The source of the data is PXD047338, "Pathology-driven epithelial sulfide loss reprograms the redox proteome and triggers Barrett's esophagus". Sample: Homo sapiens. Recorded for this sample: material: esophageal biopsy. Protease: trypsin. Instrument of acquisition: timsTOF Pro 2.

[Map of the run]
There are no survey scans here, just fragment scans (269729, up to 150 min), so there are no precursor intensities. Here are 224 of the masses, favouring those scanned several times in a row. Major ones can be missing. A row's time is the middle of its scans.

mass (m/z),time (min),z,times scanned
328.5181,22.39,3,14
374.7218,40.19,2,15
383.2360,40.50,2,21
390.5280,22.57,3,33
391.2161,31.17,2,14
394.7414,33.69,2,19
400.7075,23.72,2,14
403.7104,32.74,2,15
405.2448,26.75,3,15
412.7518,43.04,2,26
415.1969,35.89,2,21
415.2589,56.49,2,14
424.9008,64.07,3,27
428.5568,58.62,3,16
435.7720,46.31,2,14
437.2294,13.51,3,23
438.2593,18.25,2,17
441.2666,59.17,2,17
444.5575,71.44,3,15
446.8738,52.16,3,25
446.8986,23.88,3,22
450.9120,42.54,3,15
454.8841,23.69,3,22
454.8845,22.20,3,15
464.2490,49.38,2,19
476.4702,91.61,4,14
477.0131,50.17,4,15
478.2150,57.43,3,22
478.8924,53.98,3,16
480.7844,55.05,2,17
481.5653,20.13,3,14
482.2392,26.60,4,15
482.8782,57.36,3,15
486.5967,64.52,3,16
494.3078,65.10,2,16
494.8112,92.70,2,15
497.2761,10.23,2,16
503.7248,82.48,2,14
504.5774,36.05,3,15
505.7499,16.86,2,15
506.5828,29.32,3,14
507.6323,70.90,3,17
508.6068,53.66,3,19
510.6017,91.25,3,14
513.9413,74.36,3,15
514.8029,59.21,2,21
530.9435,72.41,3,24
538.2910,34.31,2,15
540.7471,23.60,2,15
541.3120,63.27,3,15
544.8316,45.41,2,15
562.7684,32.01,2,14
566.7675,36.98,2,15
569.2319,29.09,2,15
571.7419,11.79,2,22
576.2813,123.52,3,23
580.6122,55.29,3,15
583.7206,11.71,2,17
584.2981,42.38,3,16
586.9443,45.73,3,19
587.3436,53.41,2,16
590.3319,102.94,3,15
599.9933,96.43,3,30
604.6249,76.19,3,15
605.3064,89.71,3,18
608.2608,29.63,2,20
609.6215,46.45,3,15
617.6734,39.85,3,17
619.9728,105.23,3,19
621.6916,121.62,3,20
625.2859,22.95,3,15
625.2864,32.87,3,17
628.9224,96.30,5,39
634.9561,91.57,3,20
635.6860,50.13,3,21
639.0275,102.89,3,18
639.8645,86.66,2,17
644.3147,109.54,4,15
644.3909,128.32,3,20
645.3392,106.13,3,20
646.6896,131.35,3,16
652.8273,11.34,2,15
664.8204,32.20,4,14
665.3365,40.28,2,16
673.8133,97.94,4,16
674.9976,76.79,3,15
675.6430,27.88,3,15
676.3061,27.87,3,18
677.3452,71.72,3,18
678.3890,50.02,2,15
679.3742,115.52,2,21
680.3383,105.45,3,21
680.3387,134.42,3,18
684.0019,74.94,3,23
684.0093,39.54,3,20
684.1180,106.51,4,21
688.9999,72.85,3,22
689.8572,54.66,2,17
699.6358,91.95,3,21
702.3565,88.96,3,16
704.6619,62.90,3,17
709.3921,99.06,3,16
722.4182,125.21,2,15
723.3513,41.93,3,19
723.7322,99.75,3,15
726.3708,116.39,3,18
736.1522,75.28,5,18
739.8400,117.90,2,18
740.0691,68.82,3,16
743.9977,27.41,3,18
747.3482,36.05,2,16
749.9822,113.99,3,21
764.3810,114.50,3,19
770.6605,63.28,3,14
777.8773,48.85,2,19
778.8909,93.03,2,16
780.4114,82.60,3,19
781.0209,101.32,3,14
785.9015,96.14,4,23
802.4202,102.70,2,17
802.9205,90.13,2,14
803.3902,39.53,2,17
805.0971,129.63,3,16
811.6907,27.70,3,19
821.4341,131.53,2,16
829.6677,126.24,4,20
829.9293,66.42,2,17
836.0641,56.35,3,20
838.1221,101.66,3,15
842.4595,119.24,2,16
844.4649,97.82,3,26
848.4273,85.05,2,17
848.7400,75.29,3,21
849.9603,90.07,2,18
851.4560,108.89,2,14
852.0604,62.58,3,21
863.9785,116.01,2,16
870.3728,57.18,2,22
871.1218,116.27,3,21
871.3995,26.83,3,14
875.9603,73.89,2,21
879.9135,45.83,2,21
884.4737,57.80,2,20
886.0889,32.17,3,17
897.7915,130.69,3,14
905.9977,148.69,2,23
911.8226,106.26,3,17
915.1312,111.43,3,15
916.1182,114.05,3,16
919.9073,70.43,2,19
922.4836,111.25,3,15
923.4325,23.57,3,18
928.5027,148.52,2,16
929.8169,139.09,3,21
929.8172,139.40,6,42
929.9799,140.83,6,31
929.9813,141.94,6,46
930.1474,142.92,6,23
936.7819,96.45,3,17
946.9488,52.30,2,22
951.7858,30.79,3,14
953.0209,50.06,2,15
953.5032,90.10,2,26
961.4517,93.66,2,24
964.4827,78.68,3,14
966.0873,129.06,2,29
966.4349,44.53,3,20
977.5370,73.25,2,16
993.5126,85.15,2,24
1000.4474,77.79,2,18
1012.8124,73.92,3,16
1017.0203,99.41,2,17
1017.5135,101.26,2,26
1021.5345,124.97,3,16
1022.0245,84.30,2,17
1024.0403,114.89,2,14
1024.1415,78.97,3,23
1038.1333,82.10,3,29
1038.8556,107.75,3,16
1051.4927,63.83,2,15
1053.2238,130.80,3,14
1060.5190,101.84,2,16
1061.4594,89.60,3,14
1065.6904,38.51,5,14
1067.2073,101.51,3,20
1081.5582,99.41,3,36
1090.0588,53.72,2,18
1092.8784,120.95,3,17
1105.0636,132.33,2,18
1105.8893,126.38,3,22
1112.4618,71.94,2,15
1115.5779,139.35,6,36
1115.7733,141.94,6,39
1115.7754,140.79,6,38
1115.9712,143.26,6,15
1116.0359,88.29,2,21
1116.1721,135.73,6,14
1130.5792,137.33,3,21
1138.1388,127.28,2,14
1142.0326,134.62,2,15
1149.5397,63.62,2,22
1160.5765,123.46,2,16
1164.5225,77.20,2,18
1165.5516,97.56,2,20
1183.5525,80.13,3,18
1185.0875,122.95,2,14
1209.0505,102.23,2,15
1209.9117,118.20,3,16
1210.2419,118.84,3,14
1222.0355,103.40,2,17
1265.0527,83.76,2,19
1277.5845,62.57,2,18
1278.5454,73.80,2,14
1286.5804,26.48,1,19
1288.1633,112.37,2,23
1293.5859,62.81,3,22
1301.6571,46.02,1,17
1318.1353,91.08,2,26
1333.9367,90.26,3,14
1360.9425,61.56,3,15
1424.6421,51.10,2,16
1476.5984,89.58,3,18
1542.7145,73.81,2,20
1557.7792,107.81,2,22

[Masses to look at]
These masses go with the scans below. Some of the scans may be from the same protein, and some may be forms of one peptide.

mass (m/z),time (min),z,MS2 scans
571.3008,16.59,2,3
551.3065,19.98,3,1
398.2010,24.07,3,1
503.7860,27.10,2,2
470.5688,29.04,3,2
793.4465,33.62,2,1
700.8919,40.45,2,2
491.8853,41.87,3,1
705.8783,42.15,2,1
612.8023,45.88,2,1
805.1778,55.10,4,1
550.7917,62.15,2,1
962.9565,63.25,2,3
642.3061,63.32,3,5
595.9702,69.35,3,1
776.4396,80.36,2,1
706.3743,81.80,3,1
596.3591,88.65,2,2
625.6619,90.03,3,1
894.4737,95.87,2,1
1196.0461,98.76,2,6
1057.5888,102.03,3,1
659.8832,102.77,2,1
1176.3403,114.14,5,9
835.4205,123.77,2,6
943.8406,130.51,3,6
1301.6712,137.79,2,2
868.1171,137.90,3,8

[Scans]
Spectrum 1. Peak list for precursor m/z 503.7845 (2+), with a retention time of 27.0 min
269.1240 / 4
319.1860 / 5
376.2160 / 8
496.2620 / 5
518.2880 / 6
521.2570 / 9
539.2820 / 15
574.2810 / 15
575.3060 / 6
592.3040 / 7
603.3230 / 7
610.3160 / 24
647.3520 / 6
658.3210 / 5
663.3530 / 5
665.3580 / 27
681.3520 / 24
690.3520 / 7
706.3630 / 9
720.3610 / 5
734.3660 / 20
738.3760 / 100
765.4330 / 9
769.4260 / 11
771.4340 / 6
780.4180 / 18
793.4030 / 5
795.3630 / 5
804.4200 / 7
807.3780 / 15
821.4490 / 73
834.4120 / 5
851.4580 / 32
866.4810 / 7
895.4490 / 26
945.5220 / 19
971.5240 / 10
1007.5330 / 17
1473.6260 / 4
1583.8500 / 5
Proposed sequence: GKGVFNSGLK
Assignment confidence: 99%
Assignments: 518.29 [y5]; 665.36 [y6]; 821.45 [y8]; 603.32 [b6]; 690.35 [b7]; 647.35 [y6-H2O]; 804.42 [y8-NH3]

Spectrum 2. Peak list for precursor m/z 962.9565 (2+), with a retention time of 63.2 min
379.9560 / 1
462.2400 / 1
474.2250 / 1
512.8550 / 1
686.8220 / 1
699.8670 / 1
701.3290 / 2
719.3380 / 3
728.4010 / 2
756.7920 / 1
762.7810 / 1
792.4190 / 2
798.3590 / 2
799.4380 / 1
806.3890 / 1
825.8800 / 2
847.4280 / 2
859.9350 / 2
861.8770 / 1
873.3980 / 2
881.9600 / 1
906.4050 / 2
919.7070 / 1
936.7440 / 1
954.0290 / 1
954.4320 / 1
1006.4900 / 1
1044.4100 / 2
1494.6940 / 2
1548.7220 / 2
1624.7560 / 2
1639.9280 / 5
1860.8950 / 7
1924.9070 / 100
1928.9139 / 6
Proposed sequence: LAQENM(+15.99)DLFKEQWEK
Assignment confidence: 90%
Assignments: 462.24 [y3]; 719.34 [y5]; 847.43 [y6]; 906.41 [y14 2+]; 701.33 [y5-H2O]; 798.36 [y12-NH3 2+]; 861.88 [y13-H2O 2+]; 954.43 [parent-NH3 2+]; 1924.91 [parent]

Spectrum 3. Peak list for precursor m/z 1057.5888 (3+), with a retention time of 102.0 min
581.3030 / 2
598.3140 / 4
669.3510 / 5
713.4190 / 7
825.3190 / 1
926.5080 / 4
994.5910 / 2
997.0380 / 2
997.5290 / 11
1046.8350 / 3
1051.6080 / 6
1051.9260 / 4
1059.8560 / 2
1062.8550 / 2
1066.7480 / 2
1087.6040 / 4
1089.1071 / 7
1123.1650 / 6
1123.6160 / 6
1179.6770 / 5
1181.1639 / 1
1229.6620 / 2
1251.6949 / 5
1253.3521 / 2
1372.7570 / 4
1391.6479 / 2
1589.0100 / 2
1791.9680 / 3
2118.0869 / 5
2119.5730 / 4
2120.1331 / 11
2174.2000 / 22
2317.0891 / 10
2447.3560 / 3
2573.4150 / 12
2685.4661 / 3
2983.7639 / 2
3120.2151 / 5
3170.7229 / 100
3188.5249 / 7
Proposed sequence: EAVQGIAGSLAPPLTKEETVQGPIAPATSLPK
Assignment confidence: 90%
Assignments: 713.42 [y7]; 994.59 [y10]; 1051.61 [y11]; 1179.68 [y12]; 2174.20 [y21]; 1087.60 [y21 2+]; 1251.69 [y25 2+]; 2573.42 [y26]; 598.31 [b6]; 669.35 [b7]; 997.53 [b11]; 2120.13 [b21]; 1229.66 [b25 2+]; 3170.72 [parent]

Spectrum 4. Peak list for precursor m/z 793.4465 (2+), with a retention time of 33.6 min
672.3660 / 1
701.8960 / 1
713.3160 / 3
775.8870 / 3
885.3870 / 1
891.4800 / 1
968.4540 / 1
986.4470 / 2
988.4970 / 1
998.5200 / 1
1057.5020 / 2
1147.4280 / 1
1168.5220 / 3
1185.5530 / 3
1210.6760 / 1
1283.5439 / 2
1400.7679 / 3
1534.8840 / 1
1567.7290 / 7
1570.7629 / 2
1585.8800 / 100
Proposed sequence: GKGPLKNTSDVISAAK
Assignment confidence: 90%
Assignments: 891.48 [y9]; 1400.77 [y14]; 998.52 [b10]; 1210.68 [b12]; 988.50 [y10-NH3]

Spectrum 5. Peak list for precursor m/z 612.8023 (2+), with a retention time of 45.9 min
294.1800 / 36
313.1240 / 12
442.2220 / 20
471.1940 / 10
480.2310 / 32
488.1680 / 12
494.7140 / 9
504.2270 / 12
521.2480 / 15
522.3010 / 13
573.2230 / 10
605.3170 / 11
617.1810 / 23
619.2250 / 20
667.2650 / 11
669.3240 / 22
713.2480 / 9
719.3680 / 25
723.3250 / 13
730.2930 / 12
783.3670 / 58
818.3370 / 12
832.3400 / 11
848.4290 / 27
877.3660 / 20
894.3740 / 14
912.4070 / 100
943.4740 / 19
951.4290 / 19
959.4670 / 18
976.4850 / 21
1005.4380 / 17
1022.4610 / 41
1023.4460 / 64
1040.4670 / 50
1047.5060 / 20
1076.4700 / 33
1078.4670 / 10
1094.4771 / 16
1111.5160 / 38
Proposed sequence: LAQENM(+15.99)DLFK
Assignment confidence: 99%
Assignments: 294.18 [y2]; 522.30 [y4]; 669.32 [y5]; 783.37 [y6]; 912.41 [y7]; 1040.47 [y8]; 1111.52 [y9]; 442.22 [b4]; 818.34 [b7]; 1078.47 [b9]; 719.37 [y6-CH4SO]; 1022.46 [y8-H2O]; 1023.45 [y8-NH3]; 1047.51 [y9-CH4SO]; 1094.48 [y9-NH3]

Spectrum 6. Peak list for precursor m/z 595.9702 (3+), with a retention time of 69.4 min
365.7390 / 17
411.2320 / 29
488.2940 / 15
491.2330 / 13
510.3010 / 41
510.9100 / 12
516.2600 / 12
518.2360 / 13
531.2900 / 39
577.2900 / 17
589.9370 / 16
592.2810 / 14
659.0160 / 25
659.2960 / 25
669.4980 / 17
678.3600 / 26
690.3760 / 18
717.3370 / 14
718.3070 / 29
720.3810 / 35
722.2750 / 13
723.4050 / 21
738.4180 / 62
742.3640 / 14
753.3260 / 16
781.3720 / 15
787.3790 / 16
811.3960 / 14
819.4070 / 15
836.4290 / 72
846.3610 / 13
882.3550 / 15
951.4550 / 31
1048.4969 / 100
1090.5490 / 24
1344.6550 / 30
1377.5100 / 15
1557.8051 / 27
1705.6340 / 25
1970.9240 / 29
Proposed sequence: EVVKGPGAPDASFPTWK
Assignment confidence: 90%
Assignments: 531.29 [y4]; 678.36 [y5]; 836.43 [y7]; 951.46 [y8]; 1557.81 [y15]; 738.42 [b8]; 819.41 [y7-NH3]; 1090.55 [b12-H2O]; 811.40 [b16-H2O 2+]

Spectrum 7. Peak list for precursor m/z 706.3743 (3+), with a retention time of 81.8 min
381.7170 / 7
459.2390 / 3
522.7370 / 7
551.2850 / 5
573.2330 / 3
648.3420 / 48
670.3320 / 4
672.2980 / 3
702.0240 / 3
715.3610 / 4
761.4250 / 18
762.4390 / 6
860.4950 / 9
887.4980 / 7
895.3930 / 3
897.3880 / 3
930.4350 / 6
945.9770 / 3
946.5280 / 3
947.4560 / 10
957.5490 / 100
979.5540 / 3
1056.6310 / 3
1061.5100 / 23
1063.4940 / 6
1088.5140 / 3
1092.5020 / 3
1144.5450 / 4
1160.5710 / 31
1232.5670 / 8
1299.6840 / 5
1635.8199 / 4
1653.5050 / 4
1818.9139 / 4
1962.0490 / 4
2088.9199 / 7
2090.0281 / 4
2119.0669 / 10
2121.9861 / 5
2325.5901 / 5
Proposed sequence: NKFVQNSENVPVLPFTQR
Assignment confidence: 90%
Assignments: 551.29 [y4]; 648.34 [y5]; 761.43 [y6]; 860.50 [y7]; 957.55 [y8]; 1056.63 [y9]; 1299.68 [y11]; 947.46 [b8]; 1061.51 [b9]; 1160.57 [b10]; 930.44 [b8-NH3]; 522.74 [b9-NH3 2+]; 670.33 [b12-NH3 2+]

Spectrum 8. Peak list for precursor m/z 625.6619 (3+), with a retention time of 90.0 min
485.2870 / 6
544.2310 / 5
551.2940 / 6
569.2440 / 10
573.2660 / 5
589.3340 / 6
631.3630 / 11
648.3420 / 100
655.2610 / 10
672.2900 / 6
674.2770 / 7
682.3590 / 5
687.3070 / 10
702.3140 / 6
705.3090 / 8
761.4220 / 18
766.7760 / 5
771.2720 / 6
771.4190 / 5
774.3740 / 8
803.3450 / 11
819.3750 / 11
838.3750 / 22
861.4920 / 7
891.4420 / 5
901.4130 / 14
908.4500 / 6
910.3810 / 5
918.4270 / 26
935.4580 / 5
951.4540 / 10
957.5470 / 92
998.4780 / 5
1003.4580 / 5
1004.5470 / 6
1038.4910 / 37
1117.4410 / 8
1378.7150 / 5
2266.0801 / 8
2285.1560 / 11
Relative to scan 7, the neutral mass is about 242.14 Da lighter. Recurring here: scan 7's y4, y5, y6 and y8. Shifted by that mass: that scan's b8 to 705.31 (b6 here), b9 to 819.38 (b7 here), b10 to 918.43 (b8 here).
Proposed sequence: FVQNSENVPVLPFTQR
Assignment confidence: 90%
Assignments: 551.29 [y4]; 648.34 [y5]; 761.42 [y6]; 957.55 [y8]; 705.31 [b6]; 819.38 [b7]; 918.43 [b8]; 687.31 [b6-H2O]; 901.41 [b8-NH3]

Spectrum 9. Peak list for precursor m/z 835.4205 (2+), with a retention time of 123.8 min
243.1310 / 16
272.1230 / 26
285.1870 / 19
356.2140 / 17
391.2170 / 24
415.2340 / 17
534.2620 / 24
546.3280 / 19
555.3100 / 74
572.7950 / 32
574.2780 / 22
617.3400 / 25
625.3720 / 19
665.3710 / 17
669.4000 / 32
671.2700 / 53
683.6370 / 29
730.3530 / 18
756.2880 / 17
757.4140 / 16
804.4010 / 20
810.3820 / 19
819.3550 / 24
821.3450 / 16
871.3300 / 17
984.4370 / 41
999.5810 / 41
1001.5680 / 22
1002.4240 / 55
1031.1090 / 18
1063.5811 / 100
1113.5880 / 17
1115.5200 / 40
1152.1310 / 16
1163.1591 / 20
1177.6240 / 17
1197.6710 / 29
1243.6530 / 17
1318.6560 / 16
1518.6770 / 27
Proposed sequence: no reliable match

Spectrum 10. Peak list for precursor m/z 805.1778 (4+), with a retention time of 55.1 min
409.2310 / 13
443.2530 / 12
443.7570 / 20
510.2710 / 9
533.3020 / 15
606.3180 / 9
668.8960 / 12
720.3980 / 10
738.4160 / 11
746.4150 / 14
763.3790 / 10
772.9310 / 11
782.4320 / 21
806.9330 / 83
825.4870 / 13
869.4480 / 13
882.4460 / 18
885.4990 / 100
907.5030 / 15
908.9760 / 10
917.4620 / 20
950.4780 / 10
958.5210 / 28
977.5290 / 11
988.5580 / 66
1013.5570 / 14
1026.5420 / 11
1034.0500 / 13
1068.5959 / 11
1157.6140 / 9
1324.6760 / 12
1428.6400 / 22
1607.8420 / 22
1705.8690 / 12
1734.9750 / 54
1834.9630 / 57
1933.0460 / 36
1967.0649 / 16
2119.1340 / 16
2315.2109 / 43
Proposed sequence: EVVKGPGAPAASSPTQKEVVQGSGAPAALSTTPK
Assignment confidence: 90%
Assignments: 533.30 [y5]; 885.50 [y9]; 443.25 [y9 2+]; 1013.56 [y11]; 1157.61 [y13]; 806.93 [y17 2+]; 1034.05 [y21 2+]; 738.42 [b8]; 977.53 [b11]; 1933.05 [b20]; 958.52 [b31 3+]; 720.40 [b8-H2O]; 409.23 [b9-H2O 2+]; 908.98 [b19-NH3 2+]; 2315.21 [b25-H2O]

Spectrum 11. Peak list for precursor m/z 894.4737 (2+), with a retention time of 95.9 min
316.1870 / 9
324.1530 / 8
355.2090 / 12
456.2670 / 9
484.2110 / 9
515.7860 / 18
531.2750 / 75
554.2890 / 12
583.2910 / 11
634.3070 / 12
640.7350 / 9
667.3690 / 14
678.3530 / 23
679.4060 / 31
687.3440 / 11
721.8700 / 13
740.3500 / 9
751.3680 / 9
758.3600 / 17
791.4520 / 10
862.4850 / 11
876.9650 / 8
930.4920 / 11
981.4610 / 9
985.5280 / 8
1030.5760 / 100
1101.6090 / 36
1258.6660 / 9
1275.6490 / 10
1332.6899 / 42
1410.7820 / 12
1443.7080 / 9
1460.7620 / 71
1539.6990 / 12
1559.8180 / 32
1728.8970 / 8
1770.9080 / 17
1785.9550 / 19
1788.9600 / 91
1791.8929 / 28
Proposed sequence: EVVQGSSAPAALFPTWK
Assignment confidence: 99%
Assignments: 678.35 [y5]; 791.45 [y6]; 862.49 [y7]; 1030.58 [y9]; 515.79 [y9 2+]; 1101.61 [y10]; 1275.65 [y12]; 1332.69 [y13]; 1460.76 [y14]; 1559.82 [y15]; 687.34 [b7]; 758.36 [b8]; 1258.67 [y12-NH3]; 1443.71 [y14-NH3]; 721.87 [y14-H2O 2+]; 740.35 [b8-H2O]

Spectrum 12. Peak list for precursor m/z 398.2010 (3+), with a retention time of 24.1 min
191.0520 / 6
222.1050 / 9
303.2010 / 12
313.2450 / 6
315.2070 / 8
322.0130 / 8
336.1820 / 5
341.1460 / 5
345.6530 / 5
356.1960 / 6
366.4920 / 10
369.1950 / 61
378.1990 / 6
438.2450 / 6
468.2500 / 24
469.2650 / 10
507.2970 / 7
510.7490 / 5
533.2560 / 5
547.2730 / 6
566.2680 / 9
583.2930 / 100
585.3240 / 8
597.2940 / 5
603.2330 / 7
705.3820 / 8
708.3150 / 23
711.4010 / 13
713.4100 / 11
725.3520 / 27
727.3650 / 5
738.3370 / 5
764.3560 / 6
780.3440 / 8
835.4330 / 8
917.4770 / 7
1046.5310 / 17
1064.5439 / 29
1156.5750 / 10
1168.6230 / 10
Proposed sequence: (-17.03)-QQELKDVGHR
Assignment confidence: 85%
Assignments: 369.20 [y3]; 583.29 [y5]; 711.40 [y6]; 356.20 [y6 2+]; 725.35 [b6]; 566.27 [y5-NH3]; 468.25 [y8-H2O 2+]; 1064.54 [y9-NH3]; 708.32 [b6-NH3]; 341.15 [a3]

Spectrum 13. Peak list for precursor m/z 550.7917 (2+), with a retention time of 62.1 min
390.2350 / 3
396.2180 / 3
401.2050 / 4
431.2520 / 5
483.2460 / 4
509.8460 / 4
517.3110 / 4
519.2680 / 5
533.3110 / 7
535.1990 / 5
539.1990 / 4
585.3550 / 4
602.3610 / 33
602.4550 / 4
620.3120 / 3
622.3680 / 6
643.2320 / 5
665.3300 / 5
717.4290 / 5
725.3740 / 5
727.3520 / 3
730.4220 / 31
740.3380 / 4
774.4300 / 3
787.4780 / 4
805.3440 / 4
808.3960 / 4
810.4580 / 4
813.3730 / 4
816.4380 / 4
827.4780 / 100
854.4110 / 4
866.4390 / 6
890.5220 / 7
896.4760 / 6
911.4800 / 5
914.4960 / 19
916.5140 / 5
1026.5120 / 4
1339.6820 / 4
Proposed sequence: WSPQGIGSLR
Assignment confidence: 99%
Assignments: 602.36 [y6]; 730.42 [y7]; 827.48 [y8]; 914.50 [y9]; 813.37 [b8]; 810.46 [y8-NH3]

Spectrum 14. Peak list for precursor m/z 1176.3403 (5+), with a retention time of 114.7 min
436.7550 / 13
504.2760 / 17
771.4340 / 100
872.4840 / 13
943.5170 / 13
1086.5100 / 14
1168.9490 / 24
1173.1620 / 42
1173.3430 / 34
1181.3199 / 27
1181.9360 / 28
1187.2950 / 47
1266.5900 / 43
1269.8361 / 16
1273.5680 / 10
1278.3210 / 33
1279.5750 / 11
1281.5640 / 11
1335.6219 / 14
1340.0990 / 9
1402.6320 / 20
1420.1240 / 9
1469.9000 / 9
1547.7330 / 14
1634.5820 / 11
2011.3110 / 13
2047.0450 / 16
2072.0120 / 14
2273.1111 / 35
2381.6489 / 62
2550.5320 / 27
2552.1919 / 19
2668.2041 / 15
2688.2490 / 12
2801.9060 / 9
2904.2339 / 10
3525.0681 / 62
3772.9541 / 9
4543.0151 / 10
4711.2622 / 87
Proposed sequence: no confident match

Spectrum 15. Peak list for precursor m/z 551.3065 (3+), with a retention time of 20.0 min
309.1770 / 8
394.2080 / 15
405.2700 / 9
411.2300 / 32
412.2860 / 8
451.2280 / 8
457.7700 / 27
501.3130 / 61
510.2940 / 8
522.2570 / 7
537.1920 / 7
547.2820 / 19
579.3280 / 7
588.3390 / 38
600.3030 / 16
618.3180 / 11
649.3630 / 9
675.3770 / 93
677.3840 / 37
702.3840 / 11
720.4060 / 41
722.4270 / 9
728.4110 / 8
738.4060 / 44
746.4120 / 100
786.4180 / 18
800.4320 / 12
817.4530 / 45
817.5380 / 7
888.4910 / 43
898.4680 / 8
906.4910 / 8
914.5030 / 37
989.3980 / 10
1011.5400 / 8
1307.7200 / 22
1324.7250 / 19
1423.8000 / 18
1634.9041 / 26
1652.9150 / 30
Proposed sequence: EVVKGPGAPAASSPTRK
Assignment confidence: 99%
Assignments: 501.31 [y4]; 588.34 [y5]; 675.38 [y6]; 746.41 [y7]; 817.45 [y8]; 914.50 [y9]; 1324.73 [y14]; 1423.80 [y15]; 738.41 [b8]; 906.49 [b10]; 728.41 [y7-H2O]; 800.43 [y8-NH3]; 1307.72 [y14-NH3]; 649.36 [b7-H2O]; 720.41 [b8-H2O]; 888.49 [b10-H2O]; 394.21 [int(PGAPA)]

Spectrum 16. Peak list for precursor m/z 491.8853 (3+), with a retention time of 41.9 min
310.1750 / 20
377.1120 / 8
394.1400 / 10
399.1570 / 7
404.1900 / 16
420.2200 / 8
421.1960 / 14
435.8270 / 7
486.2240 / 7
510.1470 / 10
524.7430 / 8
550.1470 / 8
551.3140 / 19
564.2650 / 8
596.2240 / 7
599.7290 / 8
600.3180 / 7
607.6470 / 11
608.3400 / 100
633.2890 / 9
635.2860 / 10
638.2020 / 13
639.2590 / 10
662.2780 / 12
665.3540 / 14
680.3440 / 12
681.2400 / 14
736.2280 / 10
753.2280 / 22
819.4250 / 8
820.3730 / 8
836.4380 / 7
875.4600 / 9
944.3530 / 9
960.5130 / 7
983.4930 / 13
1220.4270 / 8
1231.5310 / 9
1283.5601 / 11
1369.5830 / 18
Proposed sequence: NAGNEQDLGIQYK + an aluminium ion in place of three protons (+23.958 Da) (site open)
Assignment confidence: 90%
Assignments: 310.18 [y2]; 551.31 [y4]; 608.34 [y5]; 836.44 [y7]; 1231.53 [y10]; 510.15 [b5]; 638.20 [b6]; 753.23 [b7]; 420.22 [y3-H2O]; 421.20 [y3-NH3]; 819.43 [y7-NH3]

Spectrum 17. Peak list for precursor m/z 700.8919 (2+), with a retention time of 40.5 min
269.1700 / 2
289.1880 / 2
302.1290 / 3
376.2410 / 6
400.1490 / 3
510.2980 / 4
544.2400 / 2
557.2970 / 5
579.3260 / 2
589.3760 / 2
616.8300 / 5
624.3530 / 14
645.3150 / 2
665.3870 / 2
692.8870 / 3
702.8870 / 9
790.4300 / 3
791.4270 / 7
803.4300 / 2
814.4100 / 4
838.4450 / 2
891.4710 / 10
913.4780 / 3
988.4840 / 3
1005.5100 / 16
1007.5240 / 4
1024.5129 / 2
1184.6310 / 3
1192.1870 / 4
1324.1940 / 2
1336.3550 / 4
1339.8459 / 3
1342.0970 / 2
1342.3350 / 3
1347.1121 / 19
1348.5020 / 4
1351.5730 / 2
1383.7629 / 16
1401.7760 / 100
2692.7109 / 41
Proposed sequence: GPLKNTSDVISAAK
Assignment confidence: 90%
Assignments: 289.19 [y3]; 790.43 [y8]; 891.47 [y9]; 1005.51 [y10]; 510.30 [b5]; 988.48 [y10-NH3]

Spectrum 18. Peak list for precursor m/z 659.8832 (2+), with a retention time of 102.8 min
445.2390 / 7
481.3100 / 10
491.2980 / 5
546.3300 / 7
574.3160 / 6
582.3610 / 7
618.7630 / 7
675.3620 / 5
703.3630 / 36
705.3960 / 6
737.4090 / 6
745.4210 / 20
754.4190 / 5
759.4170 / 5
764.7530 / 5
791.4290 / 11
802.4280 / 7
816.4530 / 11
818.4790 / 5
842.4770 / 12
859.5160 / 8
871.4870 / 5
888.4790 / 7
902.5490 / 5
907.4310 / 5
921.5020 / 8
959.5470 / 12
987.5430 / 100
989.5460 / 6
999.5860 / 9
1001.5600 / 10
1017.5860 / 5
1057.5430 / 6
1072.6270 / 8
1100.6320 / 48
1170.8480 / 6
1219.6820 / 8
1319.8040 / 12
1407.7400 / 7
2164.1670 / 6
Proposed sequence: GKVPVTYLELLS
Assignment confidence: 90%
Assignments: 737.41 [y6]; 481.31 [b5]; 582.36 [b6]; 745.42 [b7]; 987.54 [b9]; 1100.63 [b10]; 959.55 [a9]; 703.36 [int(PVTYLE)]

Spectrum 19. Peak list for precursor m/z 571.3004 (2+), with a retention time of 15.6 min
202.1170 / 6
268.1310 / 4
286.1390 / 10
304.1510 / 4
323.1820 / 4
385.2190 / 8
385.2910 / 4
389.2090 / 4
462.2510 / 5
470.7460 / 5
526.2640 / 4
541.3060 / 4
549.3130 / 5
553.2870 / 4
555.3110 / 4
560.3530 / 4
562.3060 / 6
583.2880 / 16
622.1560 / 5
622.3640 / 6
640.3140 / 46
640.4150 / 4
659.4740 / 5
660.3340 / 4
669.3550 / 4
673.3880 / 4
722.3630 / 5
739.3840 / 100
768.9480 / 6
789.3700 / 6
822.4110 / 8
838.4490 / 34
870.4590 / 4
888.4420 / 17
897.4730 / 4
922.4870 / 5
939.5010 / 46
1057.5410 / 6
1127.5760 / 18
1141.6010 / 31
Proposed sequence: TTTVVGGHVDR
Assignment confidence: 99%
Assignments: 389.21 [y3]; 526.26 [y4]; 583.29 [y5]; 640.31 [y6]; 739.38 [y7]; 838.45 [y8]; 939.50 [y9]; 304.15 [b3]; 722.36 [y7-NH3]; 922.49 [y9-NH3]; 286.14 [b3-H2O]; 541.31 [b6-H2O]; 562.31 [parent-H2O 2+]

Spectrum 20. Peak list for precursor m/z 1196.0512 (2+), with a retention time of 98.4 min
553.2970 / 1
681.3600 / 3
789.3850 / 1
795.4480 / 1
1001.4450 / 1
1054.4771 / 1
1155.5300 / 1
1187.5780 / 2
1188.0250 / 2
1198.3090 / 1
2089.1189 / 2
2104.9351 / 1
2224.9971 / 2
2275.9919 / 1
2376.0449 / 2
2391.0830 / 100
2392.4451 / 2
Proposed sequence: WVSTSVESM(+15.99)DWDSAIQTGFTK
Assignment confidence: 60%
Assignments: 553.30 [y5]; 681.36 [y6]; 789.39 [b7]; 1001.45 [y18-NH3 2+]; 2391.08 [parent]

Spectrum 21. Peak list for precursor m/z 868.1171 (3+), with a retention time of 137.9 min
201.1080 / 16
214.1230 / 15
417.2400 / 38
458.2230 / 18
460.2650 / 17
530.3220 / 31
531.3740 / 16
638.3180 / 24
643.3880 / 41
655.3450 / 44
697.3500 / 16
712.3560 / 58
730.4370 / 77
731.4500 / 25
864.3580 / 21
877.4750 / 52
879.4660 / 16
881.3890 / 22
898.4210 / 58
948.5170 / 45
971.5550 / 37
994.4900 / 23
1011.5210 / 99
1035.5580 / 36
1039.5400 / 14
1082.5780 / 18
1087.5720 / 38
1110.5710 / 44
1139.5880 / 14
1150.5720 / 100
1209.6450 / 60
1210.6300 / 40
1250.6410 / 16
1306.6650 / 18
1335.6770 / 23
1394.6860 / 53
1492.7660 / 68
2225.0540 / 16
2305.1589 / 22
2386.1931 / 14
Proposed sequence: AEVQNLGGELVVSGVDSAM(+15.99)SLIQAAK
Assignment confidence: 99%
Assignments: 417.24 [y4]; 530.32 [y5]; 730.44 [y7]; 877.48 [y8]; 948.52 [y9]; 1035.56 [y10]; 1150.57 [y11]; 1306.67 [y13]; 697.35 [y14 2+]; 1492.77 [y15]; 655.35 [b6]; 712.36 [b7]; 898.42 [b9]; 1011.52 [b10]; 1110.57 [b11]; 1209.65 [b12]; 638.32 [b6-NH3]; 881.39 [b9-NH3]; 994.49 [b10-NH3]; 1335.68 [b14-H2O]; 1082.58 [a11]

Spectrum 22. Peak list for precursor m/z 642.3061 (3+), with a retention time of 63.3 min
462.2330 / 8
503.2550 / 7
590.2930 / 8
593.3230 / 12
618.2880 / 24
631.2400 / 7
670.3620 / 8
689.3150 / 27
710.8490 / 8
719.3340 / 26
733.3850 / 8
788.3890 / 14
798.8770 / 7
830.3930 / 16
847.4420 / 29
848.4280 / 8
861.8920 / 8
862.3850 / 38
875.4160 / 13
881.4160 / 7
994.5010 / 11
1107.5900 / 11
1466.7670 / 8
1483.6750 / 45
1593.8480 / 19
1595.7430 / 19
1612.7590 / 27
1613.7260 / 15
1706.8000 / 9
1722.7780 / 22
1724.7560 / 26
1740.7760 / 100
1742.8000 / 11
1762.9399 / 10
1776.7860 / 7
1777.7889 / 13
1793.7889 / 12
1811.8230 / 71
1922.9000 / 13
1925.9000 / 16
Same neutral mass as scan 2, at another charge and at about the same time. The peaks in common include that scan's y3, y5 and y6.
Proposed sequence: LAQENM(+15.99)DLFKEQWEK
Assignment confidence: 99%
Assignments: 462.23 [y3]; 590.29 [y4]; 719.33 [y5]; 847.44 [y6]; 994.50 [y7]; 1107.59 [y8]; 1483.68 [y11]; 1612.76 [y12]; 1740.78 [y13]; 1811.82 [y14]; 830.39 [y6-NH3]; 1722.78 [y13-H2O]; 861.89 [y13-H2O 2+]; 862.39 [y13-NH3 2+]; 1793.79 [y14-H2O]

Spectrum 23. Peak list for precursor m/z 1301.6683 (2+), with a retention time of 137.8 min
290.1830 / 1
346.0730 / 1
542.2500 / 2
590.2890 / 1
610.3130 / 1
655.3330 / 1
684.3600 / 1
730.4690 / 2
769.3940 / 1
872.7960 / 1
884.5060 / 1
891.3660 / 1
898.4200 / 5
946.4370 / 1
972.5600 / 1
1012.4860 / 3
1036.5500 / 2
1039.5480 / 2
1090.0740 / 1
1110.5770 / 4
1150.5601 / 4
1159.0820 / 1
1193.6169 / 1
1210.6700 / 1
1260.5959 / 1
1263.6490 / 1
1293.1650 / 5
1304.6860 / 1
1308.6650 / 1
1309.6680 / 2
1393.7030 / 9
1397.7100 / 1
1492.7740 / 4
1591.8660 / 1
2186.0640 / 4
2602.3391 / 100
The same neutral mass as scan 21, at another charge and at about the same time. The peaks in common include that scan's b6, b9, b11, y11 and y15.
Proposed sequence: AEVQNLGGELVVSGVDSAM(+15.99)SLIQAAK
Assignment confidence: 90%
Assignments: 1150.56 [y11]; 1393.70 [y14]; 1492.77 [y15]; 1591.87 [y16]; 542.25 [b5]; 655.33 [b6]; 769.39 [b8]; 898.42 [b9]; 1110.58 [b11]; 2186.06 [b22]; 1293.17 [parent-NH3 2+]; 2602.34 [parent]

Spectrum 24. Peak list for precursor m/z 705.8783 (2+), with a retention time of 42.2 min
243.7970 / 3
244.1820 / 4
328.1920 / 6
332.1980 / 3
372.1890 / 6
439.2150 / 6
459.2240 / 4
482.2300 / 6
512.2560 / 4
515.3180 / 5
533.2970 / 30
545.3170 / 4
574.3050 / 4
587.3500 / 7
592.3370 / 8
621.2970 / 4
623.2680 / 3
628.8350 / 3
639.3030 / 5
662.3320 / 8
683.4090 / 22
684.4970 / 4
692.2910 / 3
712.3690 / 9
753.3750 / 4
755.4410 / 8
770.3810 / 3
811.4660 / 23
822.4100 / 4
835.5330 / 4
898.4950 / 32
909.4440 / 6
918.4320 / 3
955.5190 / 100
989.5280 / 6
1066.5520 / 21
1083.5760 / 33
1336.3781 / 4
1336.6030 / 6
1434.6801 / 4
Proposed sequence: EVVQGSGAPAALSPK
Assignment confidence: 90%
Assignments: 515.32 [y5]; 683.41 [y7]; 811.47 [y9]; 898.50 [y10]; 955.52 [y11]; 1083.58 [y12]; 1066.55 [y12-NH3]; 439.22 [b4-NH3]; 639.30 [b7-H2O]; 372.19 [int(VQGS)]

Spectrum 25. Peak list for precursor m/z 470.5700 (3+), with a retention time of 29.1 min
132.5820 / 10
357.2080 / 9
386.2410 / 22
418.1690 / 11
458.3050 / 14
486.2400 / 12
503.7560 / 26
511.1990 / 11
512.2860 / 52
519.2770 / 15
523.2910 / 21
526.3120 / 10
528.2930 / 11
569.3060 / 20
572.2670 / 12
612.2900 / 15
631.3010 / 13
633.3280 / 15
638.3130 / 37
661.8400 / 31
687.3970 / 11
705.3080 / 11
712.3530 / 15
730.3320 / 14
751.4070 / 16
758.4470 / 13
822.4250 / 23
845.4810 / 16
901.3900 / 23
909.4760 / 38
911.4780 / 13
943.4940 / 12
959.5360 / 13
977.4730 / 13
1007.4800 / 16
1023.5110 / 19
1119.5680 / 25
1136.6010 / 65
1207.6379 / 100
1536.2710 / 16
Proposed sequence: SDALNSAIDKM(+15.99)TK
Assignment confidence: 99%
Assignments: 523.29 [y4]; 638.31 [y5]; 751.41 [y6]; 822.43 [y7]; 909.48 [y8]; 1023.51 [y9]; 1136.60 [y10]; 1207.64 [y11]; 661.84 [y12 2+]; 758.45 [y7-CH4SO]; 503.76 [y9-NH3 2+]; 1119.57 [y10-NH3]

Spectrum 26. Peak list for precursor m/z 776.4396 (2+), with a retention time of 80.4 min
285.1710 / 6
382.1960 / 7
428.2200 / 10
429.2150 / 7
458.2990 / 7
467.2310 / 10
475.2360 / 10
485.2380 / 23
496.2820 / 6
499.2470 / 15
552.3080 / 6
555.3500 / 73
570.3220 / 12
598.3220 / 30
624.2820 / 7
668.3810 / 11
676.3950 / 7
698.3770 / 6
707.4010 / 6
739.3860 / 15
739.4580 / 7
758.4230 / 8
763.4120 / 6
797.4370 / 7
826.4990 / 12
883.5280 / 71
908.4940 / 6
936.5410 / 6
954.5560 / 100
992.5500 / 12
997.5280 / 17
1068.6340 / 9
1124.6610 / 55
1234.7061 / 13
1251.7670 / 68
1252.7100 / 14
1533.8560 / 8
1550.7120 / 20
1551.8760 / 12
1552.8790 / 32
Relative to scan 3, the neutral mass is about 1618.88 Da lighter. The peaks in common include scan 3's b6 and b11. Moved by the same mass: that scan's y26 to 954.56 (y10 here).
Proposed sequence: EAVQGIAGSLAPPLTK
Assignment confidence: 99%
Assignments: 458.30 [y4]; 555.35 [y5]; 739.46 [y7]; 826.50 [y8]; 883.53 [y9]; 954.56 [y10]; 1124.66 [y12]; 1252.71 [y13]; 676.40 [y14 2+]; 428.22 [b4]; 485.24 [b5]; 598.32 [b6]; 997.53 [b11]; 936.54 [y10-H2O]; 1234.71 [y13-H2O]; 467.23 [b5-H2O]; 908.49 [b10-H2O]; 570.32 [a6]; 1551.88 [parent]

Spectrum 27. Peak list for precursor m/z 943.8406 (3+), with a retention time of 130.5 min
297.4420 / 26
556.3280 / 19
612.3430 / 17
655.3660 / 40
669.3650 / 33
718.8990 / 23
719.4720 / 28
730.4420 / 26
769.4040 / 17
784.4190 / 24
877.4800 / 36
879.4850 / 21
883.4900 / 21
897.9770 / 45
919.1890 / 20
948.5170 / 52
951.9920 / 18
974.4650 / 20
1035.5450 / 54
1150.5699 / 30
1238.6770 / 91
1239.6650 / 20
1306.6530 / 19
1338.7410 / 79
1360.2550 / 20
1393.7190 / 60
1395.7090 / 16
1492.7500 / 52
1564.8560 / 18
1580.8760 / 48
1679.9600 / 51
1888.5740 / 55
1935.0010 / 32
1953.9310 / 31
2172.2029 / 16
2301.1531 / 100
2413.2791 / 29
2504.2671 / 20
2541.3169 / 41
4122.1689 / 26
Compared with scan 21, the neutral mass is about 227.17 Da heavier. Recurring here: scan 21's y7, y8, y9, y10, y11, y13 and y15. Moved by the same mass: scan 21's b10 to 1238.68 (b12 here).
Proposed sequence: VKAEVQNLGGELVVSGVDSAM(+15.99)SLIQAAK
Assignment confidence: 90%
Assignments: 730.44 [y7]; 877.48 [y8]; 948.52 [y9]; 1035.55 [y10]; 1150.57 [y11]; 1306.65 [y13]; 1393.72 [y14]; 1492.75 [y15]; 655.37 [b6]; 769.40 [b7]; 1238.68 [b12]; 669.37 [b13 2+]; 718.90 [b14 2+]; 1580.88 [b16]; 1679.96 [b17]; 897.98 [b18 2+]; 2413.28 [b24]; 2541.32 [b25]; 1935.00 [b20-H2O]

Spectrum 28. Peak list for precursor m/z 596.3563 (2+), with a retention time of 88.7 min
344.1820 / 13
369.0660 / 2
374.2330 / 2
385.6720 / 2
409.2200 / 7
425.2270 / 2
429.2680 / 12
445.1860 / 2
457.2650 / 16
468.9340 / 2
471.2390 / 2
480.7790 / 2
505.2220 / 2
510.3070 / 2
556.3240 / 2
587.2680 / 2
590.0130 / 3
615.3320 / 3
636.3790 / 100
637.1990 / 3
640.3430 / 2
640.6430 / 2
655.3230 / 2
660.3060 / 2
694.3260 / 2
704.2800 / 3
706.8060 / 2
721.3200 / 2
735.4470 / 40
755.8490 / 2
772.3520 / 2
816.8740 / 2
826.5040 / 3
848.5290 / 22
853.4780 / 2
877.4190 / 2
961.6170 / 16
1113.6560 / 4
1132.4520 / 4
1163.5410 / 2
Proposed sequence: TELLVPLPGPR
Assignment confidence: 90%
Assignments: 636.38 [y6]; 735.45 [y7]; 848.53 [y8]; 961.62 [y9]; 344.18 [b3]; 457.27 [b4]; 556.32 [b5]; 409.22 [y4-NH3]; 429.27 [a4]

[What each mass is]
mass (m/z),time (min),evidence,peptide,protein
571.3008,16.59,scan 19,TTTVVGGHVDR,CRYBG2
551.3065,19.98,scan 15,EVVKGPGAPAASSPTRK,CRYBG2
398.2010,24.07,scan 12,(-17.03)-QQELKDVGHR,CTNNA1
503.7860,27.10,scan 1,GKGVFNSGLK,SUCLG2
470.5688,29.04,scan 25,SDALNSAIDKM(+15.99)TK,CTNNA1
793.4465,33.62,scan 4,GKGPLKNTSDVISAAK,CTNNA1
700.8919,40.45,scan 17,GPLKNTSDVISAAK,CTNNA1
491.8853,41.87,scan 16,"NAGNEQDLGIQYK plus an aluminium ion in place of three protons (+23.958 Da), site not determined",CTNNA1
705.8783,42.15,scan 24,EVVQGSGAPAALSPK,CRYBG2
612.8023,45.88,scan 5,LAQENM(+15.99)DLFK,CTNNA1
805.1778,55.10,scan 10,EVVKGPGAPAASSPTQKEVVQGSGAPAALSTTPK,CRYBG2
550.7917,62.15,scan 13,WSPQGIGSLR,CRYBG2
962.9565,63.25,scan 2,LAQENM(+15.99)DLFKEQWEK,CTNNA1
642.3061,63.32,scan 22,LAQENM(+15.99)DLFKEQWEK,CTNNA1
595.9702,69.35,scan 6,EVVKGPGAPDASFPTWK,CRYBG2
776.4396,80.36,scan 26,EAVQGIAGSLAPPLTK,CRYBG2
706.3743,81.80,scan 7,NKFVQNSENVPVLPFTQR,CRYBG2
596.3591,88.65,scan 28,TELLVPLPGPR,CRYBG2
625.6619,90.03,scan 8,FVQNSENVPVLPFTQR,CRYBG2
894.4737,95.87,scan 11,EVVQGSSAPAALFPTWK,CRYBG2
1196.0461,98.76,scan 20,WVSTSVESM(+15.99)DWDSAIQTGFTK (uncertain),"HEBP2, if the peptide is right"
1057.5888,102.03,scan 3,EAVQGIAGSLAPPLTKEETVQGPIAPATSLPK,CRYBG2
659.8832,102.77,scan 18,GKVPVTYLELLS,SH3GLB2
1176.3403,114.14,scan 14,no label,-
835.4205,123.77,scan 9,no label,-
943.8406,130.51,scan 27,VKAEVQNLGGELVVSGVDSAM(+15.99)SLIQAAK,CTNNA1
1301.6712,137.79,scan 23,AEVQNLGGELVVSGVDSAM(+15.99)SLIQAAK,CTNNA1
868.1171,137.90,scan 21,AEVQNLGGELVVSGVDSAM(+15.99)SLIQAAK,CTNNA1

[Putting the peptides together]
- Scans 2, 4, 5, 12, 16, 17, 21, 22, 23, 25 and 27: 9 peptides of Catenin alpha-1 (CTNNA1, P35221). These scans cover residues 166-178, 195-204, 361-373, 479-493, 732-747 and 796-823 of its 906 residues.
- Scans 3, 6, 7, 8, 10, 11, 13, 15, 19, 24, 26 and 28: 12 peptides of Beta/gamma crystallin domain-containing protein 2 (CRYBG2, Q8N1P7). These scans cover residues 141-151, 180-190, 444-478, 513-580, 615-629, 646-677 and 1055-1064 of its 1661 residues.